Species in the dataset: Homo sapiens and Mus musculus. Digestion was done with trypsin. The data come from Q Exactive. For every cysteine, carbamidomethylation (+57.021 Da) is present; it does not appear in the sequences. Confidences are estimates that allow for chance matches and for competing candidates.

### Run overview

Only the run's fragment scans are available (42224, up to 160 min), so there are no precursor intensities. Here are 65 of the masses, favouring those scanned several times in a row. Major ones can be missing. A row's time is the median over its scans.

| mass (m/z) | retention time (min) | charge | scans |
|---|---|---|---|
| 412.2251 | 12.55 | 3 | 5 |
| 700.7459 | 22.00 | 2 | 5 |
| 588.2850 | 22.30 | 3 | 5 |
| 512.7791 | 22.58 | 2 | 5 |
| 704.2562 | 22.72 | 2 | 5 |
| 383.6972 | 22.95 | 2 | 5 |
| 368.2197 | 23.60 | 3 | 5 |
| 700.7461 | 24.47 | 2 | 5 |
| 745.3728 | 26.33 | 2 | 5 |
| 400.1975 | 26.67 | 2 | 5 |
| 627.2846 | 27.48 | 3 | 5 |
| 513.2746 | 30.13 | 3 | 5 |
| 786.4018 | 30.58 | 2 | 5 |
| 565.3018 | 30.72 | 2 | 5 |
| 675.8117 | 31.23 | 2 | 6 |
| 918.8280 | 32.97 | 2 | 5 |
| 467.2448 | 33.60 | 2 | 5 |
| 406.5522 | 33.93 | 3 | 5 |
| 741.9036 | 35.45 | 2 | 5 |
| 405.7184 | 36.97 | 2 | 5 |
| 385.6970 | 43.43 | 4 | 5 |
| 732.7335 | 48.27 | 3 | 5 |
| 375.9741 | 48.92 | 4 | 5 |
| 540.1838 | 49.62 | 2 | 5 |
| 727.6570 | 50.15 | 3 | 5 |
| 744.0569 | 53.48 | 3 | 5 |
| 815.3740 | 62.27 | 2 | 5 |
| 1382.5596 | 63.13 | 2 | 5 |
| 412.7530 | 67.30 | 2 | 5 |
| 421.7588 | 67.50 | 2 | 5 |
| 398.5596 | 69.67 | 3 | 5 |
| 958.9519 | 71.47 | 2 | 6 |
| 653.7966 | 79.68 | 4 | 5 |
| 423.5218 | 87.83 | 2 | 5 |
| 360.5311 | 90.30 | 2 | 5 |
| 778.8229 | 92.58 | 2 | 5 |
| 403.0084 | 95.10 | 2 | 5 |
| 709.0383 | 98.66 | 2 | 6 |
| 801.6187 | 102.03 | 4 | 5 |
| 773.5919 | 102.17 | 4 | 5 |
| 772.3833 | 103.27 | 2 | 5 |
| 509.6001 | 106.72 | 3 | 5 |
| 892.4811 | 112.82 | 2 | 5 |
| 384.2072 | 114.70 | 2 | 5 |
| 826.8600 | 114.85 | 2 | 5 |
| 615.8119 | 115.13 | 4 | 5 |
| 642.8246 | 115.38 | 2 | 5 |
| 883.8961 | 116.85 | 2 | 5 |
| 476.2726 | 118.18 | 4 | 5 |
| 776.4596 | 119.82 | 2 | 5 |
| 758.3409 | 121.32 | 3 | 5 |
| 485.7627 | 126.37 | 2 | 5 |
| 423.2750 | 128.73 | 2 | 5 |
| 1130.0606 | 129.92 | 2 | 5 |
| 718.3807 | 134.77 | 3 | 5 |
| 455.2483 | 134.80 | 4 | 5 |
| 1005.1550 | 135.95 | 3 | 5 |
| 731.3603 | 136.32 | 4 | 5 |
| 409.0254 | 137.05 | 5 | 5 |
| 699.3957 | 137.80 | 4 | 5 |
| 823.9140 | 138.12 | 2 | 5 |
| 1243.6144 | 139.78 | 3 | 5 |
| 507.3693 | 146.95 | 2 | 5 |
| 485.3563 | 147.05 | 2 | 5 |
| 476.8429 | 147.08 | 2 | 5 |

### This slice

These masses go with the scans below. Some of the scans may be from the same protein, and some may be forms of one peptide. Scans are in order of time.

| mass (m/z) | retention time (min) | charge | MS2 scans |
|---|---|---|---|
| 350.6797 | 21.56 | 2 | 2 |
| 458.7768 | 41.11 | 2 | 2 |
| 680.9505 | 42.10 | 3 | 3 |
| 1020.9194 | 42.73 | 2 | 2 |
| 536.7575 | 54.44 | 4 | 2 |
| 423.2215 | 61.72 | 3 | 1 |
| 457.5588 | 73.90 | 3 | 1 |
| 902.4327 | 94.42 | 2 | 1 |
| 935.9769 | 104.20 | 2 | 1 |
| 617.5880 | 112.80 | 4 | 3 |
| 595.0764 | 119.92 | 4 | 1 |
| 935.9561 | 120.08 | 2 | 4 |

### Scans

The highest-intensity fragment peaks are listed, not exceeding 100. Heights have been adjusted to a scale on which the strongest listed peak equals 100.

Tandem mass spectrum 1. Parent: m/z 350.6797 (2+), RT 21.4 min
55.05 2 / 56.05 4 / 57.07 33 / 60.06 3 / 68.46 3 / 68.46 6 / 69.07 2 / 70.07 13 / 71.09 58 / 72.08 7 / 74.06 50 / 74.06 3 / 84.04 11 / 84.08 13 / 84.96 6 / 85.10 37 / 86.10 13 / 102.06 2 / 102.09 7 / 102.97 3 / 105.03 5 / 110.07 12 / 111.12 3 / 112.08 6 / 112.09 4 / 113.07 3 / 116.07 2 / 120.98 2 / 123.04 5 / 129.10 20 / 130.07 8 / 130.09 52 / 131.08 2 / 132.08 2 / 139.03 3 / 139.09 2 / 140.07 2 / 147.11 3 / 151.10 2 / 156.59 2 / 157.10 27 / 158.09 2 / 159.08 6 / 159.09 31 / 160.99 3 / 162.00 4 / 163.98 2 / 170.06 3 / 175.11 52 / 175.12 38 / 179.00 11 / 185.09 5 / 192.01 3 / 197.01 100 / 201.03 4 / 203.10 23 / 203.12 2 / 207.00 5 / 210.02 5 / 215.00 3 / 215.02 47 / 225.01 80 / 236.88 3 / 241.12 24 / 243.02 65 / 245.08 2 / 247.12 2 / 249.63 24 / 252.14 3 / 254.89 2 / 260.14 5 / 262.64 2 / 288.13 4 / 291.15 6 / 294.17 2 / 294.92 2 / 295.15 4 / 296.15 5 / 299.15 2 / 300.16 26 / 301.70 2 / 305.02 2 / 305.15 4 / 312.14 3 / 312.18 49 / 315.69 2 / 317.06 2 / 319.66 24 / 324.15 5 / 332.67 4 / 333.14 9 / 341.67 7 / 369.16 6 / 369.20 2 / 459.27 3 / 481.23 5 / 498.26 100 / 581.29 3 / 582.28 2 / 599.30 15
Suggested sequence: no confident match

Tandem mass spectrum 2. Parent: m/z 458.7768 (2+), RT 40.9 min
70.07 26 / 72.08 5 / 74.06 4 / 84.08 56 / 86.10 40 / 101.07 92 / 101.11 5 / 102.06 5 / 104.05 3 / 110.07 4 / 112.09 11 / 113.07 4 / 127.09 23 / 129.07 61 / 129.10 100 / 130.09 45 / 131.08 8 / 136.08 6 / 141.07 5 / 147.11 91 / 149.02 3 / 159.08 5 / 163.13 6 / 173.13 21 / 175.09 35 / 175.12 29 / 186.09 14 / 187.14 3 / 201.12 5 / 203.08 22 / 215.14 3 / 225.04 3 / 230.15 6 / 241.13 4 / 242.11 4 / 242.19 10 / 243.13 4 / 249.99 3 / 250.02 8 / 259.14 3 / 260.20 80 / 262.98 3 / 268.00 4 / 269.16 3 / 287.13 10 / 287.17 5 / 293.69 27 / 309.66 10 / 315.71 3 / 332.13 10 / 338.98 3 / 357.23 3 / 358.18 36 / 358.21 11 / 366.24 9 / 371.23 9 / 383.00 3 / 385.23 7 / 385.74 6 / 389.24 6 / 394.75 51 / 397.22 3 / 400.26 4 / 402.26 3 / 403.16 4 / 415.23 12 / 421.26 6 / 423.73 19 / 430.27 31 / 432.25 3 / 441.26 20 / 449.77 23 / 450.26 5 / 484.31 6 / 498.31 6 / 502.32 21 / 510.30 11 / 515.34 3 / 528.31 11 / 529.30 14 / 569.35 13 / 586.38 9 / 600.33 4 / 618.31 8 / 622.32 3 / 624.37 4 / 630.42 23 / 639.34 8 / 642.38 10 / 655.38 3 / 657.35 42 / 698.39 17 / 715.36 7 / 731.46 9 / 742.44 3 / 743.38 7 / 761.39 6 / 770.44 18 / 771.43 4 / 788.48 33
Suggested sequence: GAGTKLELK, probability 0.99
Interpreted peaks:
immonium T	74.06
immonium K-NH3	84.08
immonium L/I	86.10
a2+	101.07
immonium K	101.11
immonium E	102.06
b2+	129.07
y1-H2O+	129.10
y1-NH3+	130.09
internal GT-CO	131.08
internal GT-H2O	141.07
y1+	147.11
internal GT	159.08
b3+	186.09
internal LE-CO	215.14
internal TK	230.15
y2-H2O+	242.19
internal LE	243.13
a4+	259.14
y2+	260.20
internal GTK-H2O	269.16
b4+	287.13
internal GTK	287.17
y5++	315.71
y6-H2O++	357.23
y6++	366.24
y3-H2O+	371.23
y7-H2O++	385.74
y3+	389.24
y7++	394.75
b5-H2O+	397.22
internal GTKL	400.26
b5+	415.23
y8-H2O++	421.26
y8++	430.27
precursor-H2O++	449.77
precursor-NH3++	450.26
y4-H2O+	484.31
y4+	502.32
b6-H2O+	510.30
b6+	528.31
y5+	630.42
b7-H2O+	639.34
b7+	657.35
y6+	731.46
a8+	742.44
b8+	770.44
y7+	788.48

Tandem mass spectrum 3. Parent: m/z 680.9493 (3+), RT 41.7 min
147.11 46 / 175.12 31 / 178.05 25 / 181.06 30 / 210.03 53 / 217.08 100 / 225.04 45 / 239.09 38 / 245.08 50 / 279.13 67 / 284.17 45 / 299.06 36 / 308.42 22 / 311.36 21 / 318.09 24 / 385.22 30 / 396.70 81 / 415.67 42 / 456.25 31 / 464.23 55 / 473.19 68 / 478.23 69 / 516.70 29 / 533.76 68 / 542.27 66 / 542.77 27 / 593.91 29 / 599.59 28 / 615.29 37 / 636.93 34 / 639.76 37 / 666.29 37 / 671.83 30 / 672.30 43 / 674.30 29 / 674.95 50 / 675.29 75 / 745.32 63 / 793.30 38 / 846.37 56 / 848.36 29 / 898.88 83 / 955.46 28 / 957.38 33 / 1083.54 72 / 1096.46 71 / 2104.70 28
Suggested sequence: DEYERHN(+0.98)SYTCEATHK, probability 0.90
Interpreted peaks:
y1+	147.11
a2+	217.08
b2+	245.08
y2+	284.17
y3+	385.22
b6++	415.67
y4+	456.25
b7++	473.19
b8++	516.70
b10-H2O++	639.76
precursor-H2O+++	674.95
precursor-H2O+++ 13C	675.29
y6+	745.32
b12++	793.30
y7+	846.37
y14++	898.88
y9+	1096.46

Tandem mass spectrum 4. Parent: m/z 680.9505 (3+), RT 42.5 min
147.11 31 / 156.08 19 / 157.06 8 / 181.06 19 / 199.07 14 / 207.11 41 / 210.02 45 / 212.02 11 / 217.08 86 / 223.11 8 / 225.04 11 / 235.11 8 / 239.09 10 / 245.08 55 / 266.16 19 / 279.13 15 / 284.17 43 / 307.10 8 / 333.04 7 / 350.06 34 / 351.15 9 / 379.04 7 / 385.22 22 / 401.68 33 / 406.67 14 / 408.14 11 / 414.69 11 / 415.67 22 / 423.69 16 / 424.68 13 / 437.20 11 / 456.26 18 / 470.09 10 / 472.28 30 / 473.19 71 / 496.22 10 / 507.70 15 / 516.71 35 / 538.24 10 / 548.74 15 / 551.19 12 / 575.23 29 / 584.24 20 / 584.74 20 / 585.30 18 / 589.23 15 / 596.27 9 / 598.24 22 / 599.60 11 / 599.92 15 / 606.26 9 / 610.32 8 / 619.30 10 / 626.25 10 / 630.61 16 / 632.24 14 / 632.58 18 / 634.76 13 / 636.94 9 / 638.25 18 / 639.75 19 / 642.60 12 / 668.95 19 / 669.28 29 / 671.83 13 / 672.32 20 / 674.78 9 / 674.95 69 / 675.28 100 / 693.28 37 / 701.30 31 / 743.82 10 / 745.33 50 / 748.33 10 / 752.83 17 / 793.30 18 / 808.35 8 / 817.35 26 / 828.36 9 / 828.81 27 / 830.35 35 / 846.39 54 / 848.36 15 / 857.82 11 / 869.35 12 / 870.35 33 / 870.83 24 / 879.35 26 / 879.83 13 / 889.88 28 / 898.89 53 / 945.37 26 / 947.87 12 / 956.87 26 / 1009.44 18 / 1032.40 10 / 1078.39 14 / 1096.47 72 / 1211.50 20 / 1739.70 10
Same precursor as scan 3. Shared peaks include that scan's y1+, y2+, y3+, y4+, y6+, y7+, y9+ and y14++.
Suggested sequence: DEYERHN(+0.98)SYTCEATHK, probability 0.99
Interpreted peaks:
y1+	147.11
a2+	217.08
b2+	245.08
y2-H2O+	266.16
y2+	284.17
y3+	385.22
b6-H2O++	406.67
b3+	408.14
y7-H2O++	414.69
b6++	415.67
y7++	423.69
y4+	456.26
b7++	473.19
y8-H2O++	496.22
b8-H2O++	507.70
b8++	516.71
internal ERHN(+0.98)	538.24
y9++	548.74
y5+	585.30
b9-H2O++	589.23
b9++	598.24
y14+++	599.60
y10++	606.26
b10-H2O++	639.75
y11++	674.78
precursor-H2O+++	674.95
precursor-NH3+++	675.28
b5+	693.28
y12-H2O++	743.82
y6+	745.33
y12++	752.83
b12++	793.30
y13-H2O++	808.35
y13++	817.35
y7-H2O+	828.36
b13++	828.81
b6+	830.35
y7+	846.39
b14-H2O++	870.35
b14-NH3++	870.83
b14++	879.35
y14-H2O++	889.88
y14++	898.89
b7+	945.37
b15++	947.87
y8+	1009.44
b8+	1032.40
y9+	1096.47
y10+	1211.50

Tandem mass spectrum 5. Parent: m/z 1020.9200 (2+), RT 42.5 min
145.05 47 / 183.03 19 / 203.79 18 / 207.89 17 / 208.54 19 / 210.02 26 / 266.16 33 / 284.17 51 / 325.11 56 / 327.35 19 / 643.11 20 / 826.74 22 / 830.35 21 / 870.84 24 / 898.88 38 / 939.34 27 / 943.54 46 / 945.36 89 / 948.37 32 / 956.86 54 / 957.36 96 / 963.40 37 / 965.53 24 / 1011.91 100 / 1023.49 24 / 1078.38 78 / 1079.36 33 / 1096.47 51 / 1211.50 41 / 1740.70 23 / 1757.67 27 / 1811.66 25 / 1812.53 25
Same neutral mass as scan 3, at another charge. Recurring here: that scan's y2+, y9+ and y14++.
Suggested sequence: DEYERHN(+0.98)SYTCEATHK, probability 0.90
Interpreted peaks:
y2-H2O+	266.16
y2+	284.17
y14++	898.88
b15-NH3++	939.34
b7+	945.36
y15++	963.40
precursor-H2O++	1011.91
y9+	1096.47
y10+	1211.50
b14+	1757.67

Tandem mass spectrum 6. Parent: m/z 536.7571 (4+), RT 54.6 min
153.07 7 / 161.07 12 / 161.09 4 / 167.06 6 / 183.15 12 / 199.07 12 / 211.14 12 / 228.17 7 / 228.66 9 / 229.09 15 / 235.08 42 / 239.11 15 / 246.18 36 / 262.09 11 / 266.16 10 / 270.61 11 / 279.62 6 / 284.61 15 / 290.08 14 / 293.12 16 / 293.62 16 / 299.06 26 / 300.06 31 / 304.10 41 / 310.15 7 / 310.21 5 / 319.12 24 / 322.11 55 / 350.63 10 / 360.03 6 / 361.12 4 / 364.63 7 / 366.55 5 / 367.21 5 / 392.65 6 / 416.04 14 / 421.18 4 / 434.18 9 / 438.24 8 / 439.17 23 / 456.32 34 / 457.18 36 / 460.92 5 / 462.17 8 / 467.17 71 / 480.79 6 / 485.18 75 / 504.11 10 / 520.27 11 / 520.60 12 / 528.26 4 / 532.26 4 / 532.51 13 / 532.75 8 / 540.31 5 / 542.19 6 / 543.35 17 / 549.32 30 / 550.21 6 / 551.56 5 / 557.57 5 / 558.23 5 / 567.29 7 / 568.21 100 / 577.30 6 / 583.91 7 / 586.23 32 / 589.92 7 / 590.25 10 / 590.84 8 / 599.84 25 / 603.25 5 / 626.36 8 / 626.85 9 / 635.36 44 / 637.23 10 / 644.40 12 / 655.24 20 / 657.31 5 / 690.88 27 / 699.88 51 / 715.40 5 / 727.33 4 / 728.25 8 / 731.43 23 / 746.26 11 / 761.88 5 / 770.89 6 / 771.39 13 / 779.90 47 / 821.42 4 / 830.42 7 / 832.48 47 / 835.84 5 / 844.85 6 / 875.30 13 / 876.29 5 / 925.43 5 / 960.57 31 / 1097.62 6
Suggested sequence: HN(-17.03)SYTCEATHKTSTSPIVK, probability 0.75 or something else, probability 0.25
Interpreted peaks:
internal PI-CO	183.15
internal PI	211.14
y2-H2O+	228.17
y4++	228.66
b2+	235.08
internal TH	239.11
y2+	246.18
internal TC	262.09
internal HK	266.16
b5-H2O++	284.61
internal CE	290.08
b5++	293.62
b3-H2O+	304.10
internal ATH	310.15
internal PIV	310.21
b3+	322.11
internal CEA	361.12
b6-H2O++	364.63
y10+++	366.55
internal THK	367.21
internal ATHK	438.24
y4+	456.32
a4+	457.18
b4-H2O+	467.17
y9++	480.79
b4+	485.18
y14+++	520.27
y14+++ 13C	520.60
precursor-H2O++++	532.26
precursor-NH3++++	532.51
precursor-NH3++++ 13C	532.75
y5+	543.35
y10++	549.32
a5+	558.23
b5-H2O+	568.21
b5+	586.23
y11-H2O++	590.84
y11++	599.84
y12-H2O++	626.36
y12-NH3++	626.85
y12++	635.36
y6+	644.40
y13-H2O++	690.88
y13++	699.88
b6-H2O+	728.25
y7+	731.43
b6+	746.26
y14-H2O++	770.89
y14-NH3++	771.39
y14++	779.90
y15-H2O++	821.42
y15++	830.42
y8+	832.48
b15-H2O++	835.84
b15++	844.85
b7+	875.30
y9+	960.57
y10+	1097.62

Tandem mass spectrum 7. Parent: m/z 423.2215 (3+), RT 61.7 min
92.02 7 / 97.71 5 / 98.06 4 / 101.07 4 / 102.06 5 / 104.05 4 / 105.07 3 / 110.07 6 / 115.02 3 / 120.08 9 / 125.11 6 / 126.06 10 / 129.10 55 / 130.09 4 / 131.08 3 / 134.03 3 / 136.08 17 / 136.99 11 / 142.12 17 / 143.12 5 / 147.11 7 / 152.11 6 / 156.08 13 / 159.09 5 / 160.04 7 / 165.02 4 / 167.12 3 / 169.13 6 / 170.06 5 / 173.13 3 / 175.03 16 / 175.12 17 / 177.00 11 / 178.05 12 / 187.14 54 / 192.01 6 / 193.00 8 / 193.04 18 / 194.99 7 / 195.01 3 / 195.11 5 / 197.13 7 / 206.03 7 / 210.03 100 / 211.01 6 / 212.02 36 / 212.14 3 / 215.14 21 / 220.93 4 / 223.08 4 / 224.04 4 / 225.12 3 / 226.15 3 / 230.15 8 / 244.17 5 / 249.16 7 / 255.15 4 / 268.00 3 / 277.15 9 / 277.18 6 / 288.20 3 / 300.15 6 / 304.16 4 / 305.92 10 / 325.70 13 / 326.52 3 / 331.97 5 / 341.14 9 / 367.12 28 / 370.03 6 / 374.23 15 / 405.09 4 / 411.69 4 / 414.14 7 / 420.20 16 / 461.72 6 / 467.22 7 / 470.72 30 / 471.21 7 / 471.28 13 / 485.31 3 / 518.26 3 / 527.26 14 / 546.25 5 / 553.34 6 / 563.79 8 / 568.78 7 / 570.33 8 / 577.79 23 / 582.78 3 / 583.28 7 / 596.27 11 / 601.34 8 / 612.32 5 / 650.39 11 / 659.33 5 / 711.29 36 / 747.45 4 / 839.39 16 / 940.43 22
Suggested sequence: LTLTKDEYER, probability 0.99
Interpreted peaks:
immonium E	102.06
immonium Y	136.08
y1+	175.12
a2+	187.14
b2-H2O+	197.13
b2+	215.14
y2+	304.16
y6-NH3++	411.69
y6++	420.20
y7-H2O++	461.72
y3+	467.22
y7++	470.72
y8-H2O++	518.26
y8++	527.26
y9-H2O++	568.78
y9++	577.79
y4+	596.27
y5+	711.29
y6+	839.39
y7+	940.43

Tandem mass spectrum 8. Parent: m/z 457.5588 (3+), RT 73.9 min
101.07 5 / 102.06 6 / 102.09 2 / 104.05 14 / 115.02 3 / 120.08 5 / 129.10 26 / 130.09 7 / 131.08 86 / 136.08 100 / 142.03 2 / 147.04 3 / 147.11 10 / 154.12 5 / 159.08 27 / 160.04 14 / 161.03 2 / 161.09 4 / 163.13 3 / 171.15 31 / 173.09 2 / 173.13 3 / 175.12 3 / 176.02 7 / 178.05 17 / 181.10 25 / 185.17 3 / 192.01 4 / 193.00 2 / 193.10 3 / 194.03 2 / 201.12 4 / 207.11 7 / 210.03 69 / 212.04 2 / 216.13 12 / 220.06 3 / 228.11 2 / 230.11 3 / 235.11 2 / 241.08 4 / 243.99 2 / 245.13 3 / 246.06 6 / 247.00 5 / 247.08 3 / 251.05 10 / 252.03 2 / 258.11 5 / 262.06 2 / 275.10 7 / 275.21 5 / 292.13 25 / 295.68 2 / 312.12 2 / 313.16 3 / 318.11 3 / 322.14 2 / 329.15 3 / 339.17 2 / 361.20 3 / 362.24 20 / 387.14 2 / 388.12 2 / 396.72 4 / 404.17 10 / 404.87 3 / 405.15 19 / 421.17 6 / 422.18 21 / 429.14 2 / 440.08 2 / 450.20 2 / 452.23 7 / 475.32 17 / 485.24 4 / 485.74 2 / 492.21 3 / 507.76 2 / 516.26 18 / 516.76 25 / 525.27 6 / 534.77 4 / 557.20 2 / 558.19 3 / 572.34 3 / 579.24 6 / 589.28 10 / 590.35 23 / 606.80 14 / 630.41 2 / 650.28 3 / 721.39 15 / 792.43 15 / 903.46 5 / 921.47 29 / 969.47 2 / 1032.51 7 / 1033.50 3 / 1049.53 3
Suggested sequence: SAYQEAMDISKK, probability 0.99
Interpreted peaks:
immonium Q	101.07
immonium E	102.06
immonium M	104.05
y1-H2O+	129.10
y1-NH3+	130.09
a2+	131.08
immonium Y	136.08
y1+	147.11
b2+	159.08
internal IS-CO	173.13
internal IS	201.12
internal AY-CO	207.11
internal SK	216.13
internal QE-CO	230.11
internal AY	235.11
internal MD	247.08
internal QE	258.11
y2+	275.21
internal YQ	292.13
y5++	295.68
internal AMD	318.11
b3+	322.14
internal QEA	329.15
y6++	361.20
y3+	362.24
y7++	396.72
y10+++	404.87
internal YQE	421.17
b4+	450.20
y8-H2O++	452.23
y4+	475.32
internal AYQE	492.21
y9-H2O++	516.26
y9-NH3++	516.76
y9++	525.27
y5-H2O+	572.34
b5+	579.24
y5+	590.35
y10++	606.80
b6+	650.28
y6+	721.39
y7+	792.43
y8-H2O+	903.46
y8+	921.47
y9-NH3+	1032.51
y9+	1049.53

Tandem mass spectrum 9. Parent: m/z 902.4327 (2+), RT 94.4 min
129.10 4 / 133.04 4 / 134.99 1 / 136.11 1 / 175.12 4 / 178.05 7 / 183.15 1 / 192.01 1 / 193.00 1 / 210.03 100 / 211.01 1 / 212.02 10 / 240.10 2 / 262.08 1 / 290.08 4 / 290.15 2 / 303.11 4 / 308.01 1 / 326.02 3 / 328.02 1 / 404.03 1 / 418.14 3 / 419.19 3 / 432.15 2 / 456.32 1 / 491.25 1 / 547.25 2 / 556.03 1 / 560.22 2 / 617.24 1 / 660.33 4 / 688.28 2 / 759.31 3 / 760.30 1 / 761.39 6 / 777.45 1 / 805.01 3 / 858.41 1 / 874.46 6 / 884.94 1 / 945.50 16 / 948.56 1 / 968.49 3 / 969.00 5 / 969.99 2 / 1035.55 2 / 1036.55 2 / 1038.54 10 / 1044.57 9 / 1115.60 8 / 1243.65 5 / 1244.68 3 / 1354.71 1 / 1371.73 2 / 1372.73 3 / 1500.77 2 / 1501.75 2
Suggested sequence: AACEQQAVALTLQEDR selected as M+1, probability 0.90
Interpreted peaks:
immonium C(cam)	133.04
y1+	175.12
y2+	290.15
b3+	303.11
internal CEQ	418.14
y3+	419.19
b4+	432.15
y4+	547.25
b5+	560.22
y5+	660.33
b6+	688.28
b7+	759.31
y6+	761.39
y7+	874.46
y8+	945.50
y9+	1044.57
y10+	1115.60
y11+	1243.65
y12-NH3+	1354.71
y12+	1371.73
y12+ 13C	1372.73
y13+	1500.77

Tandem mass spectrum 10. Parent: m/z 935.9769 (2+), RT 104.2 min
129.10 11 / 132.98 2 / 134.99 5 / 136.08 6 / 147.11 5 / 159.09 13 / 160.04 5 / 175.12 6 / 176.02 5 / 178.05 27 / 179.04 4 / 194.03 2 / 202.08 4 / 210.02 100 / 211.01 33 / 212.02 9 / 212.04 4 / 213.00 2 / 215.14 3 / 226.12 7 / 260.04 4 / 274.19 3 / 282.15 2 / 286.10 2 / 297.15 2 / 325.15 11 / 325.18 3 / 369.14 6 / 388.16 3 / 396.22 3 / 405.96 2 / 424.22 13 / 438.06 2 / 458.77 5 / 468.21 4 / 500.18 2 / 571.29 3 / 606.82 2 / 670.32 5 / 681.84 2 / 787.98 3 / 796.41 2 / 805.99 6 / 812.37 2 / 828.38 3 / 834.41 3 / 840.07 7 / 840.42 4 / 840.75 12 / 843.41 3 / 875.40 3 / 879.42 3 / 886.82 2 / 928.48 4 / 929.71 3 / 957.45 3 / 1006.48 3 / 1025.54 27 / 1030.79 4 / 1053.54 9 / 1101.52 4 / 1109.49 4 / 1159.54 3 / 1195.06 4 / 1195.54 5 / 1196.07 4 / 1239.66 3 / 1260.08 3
Suggested sequence: unassigned

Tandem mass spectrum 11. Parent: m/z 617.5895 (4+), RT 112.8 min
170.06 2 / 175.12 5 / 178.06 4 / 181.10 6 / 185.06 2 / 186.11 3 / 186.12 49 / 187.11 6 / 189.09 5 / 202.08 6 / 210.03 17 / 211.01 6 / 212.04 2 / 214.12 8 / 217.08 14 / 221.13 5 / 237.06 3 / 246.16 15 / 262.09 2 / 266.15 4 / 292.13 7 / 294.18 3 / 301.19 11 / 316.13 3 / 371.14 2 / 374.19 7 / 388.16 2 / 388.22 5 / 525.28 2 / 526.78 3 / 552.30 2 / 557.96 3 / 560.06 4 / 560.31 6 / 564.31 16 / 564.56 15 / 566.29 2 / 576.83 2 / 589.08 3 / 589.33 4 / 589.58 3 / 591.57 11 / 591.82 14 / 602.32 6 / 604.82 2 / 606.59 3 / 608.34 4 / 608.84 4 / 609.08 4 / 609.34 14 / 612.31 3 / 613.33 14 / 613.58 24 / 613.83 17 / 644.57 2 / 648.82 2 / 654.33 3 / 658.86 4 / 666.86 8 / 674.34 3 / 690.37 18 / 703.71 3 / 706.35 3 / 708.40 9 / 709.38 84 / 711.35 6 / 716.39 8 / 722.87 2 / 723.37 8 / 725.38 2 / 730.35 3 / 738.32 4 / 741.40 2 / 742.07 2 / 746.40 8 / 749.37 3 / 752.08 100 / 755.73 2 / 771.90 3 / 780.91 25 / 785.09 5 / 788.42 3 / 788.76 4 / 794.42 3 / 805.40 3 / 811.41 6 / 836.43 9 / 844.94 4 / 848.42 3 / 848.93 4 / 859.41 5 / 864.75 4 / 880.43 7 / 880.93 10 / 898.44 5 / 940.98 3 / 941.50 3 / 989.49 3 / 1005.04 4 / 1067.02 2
Suggested sequence: NVKGPVREGDVLTLLESEREAR, probability 0.99
Interpreted peaks:
y1+	175.12
a2+	186.12
internal ES-CO	189.09
b2+	214.12
internal ES	217.08
y2+	246.16
y4++	266.15
y6++	374.19
b10++	526.78
y20++++	564.31
y20++++ 13C	564.56
y21++++	589.08
y21++++ 13C	589.33
y21++++ 13C2	589.58
y10++	602.32
precursor-NH3++++	613.33
precursor-NH3++++ 13C	613.58
precursor-NH3++++ 13C2	613.83
y11++	658.86
y18+++	690.37
y12++	708.40
y19+++	709.38
y6-NH3+	730.35
b20+++	741.40
y20+++	752.08
y21+++	785.09
y14++	794.42
Another precursor seems to contribute: SNWEAGNTFTCSVLHEGLHNHHTEKSLSHSPGK (6+, m/z 617.29): b2+ 202.08, y3+ 301.19, b3+ 388.16, y4+ 388.22, y6+ 612.31

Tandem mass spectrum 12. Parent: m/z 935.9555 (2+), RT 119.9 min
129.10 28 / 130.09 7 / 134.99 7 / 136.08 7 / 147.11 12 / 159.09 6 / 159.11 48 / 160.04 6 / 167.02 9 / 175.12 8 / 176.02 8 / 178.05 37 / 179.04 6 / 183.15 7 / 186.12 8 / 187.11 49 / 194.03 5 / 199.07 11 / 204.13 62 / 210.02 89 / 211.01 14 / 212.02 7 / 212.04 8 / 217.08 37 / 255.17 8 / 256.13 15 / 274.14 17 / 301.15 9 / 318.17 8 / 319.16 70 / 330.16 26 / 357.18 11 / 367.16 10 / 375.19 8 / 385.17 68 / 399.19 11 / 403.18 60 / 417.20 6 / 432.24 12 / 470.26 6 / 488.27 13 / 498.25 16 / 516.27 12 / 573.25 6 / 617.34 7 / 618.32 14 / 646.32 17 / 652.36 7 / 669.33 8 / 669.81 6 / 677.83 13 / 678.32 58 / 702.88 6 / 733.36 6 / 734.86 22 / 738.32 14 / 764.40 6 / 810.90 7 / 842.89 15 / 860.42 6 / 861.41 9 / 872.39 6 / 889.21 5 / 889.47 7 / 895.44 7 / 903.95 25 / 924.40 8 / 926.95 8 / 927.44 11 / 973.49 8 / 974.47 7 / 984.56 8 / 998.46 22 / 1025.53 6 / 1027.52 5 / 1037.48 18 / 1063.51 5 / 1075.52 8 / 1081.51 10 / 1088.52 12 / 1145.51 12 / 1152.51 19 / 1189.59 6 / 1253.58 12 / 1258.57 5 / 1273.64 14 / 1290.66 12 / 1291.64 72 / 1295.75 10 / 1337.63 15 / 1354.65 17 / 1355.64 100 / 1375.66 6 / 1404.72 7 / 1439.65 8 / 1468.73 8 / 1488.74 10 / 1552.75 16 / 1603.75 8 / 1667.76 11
Suggested sequence: unidentified

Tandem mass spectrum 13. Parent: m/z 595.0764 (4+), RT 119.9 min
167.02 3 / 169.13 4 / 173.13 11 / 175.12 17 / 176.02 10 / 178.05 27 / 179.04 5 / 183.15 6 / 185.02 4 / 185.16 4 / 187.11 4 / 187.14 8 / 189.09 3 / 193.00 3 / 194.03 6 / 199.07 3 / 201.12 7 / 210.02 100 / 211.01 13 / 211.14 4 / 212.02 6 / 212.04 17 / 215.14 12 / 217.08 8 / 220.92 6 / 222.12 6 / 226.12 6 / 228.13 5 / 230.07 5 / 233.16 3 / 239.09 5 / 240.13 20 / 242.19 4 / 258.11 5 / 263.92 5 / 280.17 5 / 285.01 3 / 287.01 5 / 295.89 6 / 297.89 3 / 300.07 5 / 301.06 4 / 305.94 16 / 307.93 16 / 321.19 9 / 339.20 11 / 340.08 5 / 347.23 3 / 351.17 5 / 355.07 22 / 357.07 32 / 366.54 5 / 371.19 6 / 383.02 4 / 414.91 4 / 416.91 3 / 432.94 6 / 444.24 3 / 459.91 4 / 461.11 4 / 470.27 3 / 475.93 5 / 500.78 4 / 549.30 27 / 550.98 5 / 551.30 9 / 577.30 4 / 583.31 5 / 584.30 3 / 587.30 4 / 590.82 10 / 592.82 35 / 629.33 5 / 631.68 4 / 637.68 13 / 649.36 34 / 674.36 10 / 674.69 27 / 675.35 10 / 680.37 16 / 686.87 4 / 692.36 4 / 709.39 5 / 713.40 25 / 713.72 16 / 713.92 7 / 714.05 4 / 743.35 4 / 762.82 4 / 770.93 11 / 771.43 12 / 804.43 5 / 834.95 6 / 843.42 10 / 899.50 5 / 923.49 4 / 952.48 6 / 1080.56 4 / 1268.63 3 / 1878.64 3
Suggested sequence: (-17.03)-QKVQELQDKLSPLAQELRDR, probability 0.99
Interpreted peaks:
y1+	175.12
b2-H2O+	222.12
b2+	240.13
y4++	280.17
b3-H2O+	321.19
b3+	339.20
y9+++	366.54
internal QEL	371.19
y7++	444.24
b12+++	459.91
y8++	500.78
y9++	549.30
y10-NH3++	584.30
precursor-NH3++++	590.82
y10++	592.82
y16+++	637.68
y11++	649.36
y17+++	680.37
b6-NH3+	692.36
b6+	709.39
y12++	713.40
y13++	770.93
y13++ 13C	771.43
y14++	834.95
b8+	952.48
b9+	1080.56

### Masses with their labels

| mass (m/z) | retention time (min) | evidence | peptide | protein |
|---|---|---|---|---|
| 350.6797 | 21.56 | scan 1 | not assigned | - |
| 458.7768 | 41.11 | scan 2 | GAGTKLELK | IgE L chain kappa (A0A0D5ZY64) (or a close relative) |
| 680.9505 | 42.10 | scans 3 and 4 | DEYERHN(+0.98)SYTCEATHK | IgE L chain kappa (A0A0D5ZY64) |
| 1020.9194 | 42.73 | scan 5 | DEYERHN(+0.98)SYTCEATHK | IgE L chain kappa (A0A0D5ZY64) |
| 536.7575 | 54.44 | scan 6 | HN(-17.03)SYTCEATHKTSTSPIVK (uncertain) | IgE L chain kappa (A0A0D5ZY64), if the peptide is right |
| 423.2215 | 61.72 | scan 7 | LTLTKDEYER | IgE L chain kappa (A0A0D5ZY64) |
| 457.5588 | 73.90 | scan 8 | SAYQEAMDISKK | SFN |
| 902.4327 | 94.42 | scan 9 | AACEQQAVALTLQEDR selected as M+1 | PAXX |
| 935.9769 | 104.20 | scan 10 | not assigned | - |
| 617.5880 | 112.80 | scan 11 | NVKGPVREGDVLTLLESEREAR | RPS28 |
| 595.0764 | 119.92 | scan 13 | (-17.03)-QKVQELQDKLSPLAQELRDR | APOA1 of Bos taurus, a contaminant |
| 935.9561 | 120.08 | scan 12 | not assigned | - |

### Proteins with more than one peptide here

- Scans 2, 3, 4, 5 and 7: 3 peptides of IgE L chain kappa (A0A0D5ZY64, Mus musculus). These scans cover residues 123-131 and 203-223 of its 238 residues. 1 of the peptides could also come from a close relative. Scan 6 may belong here too.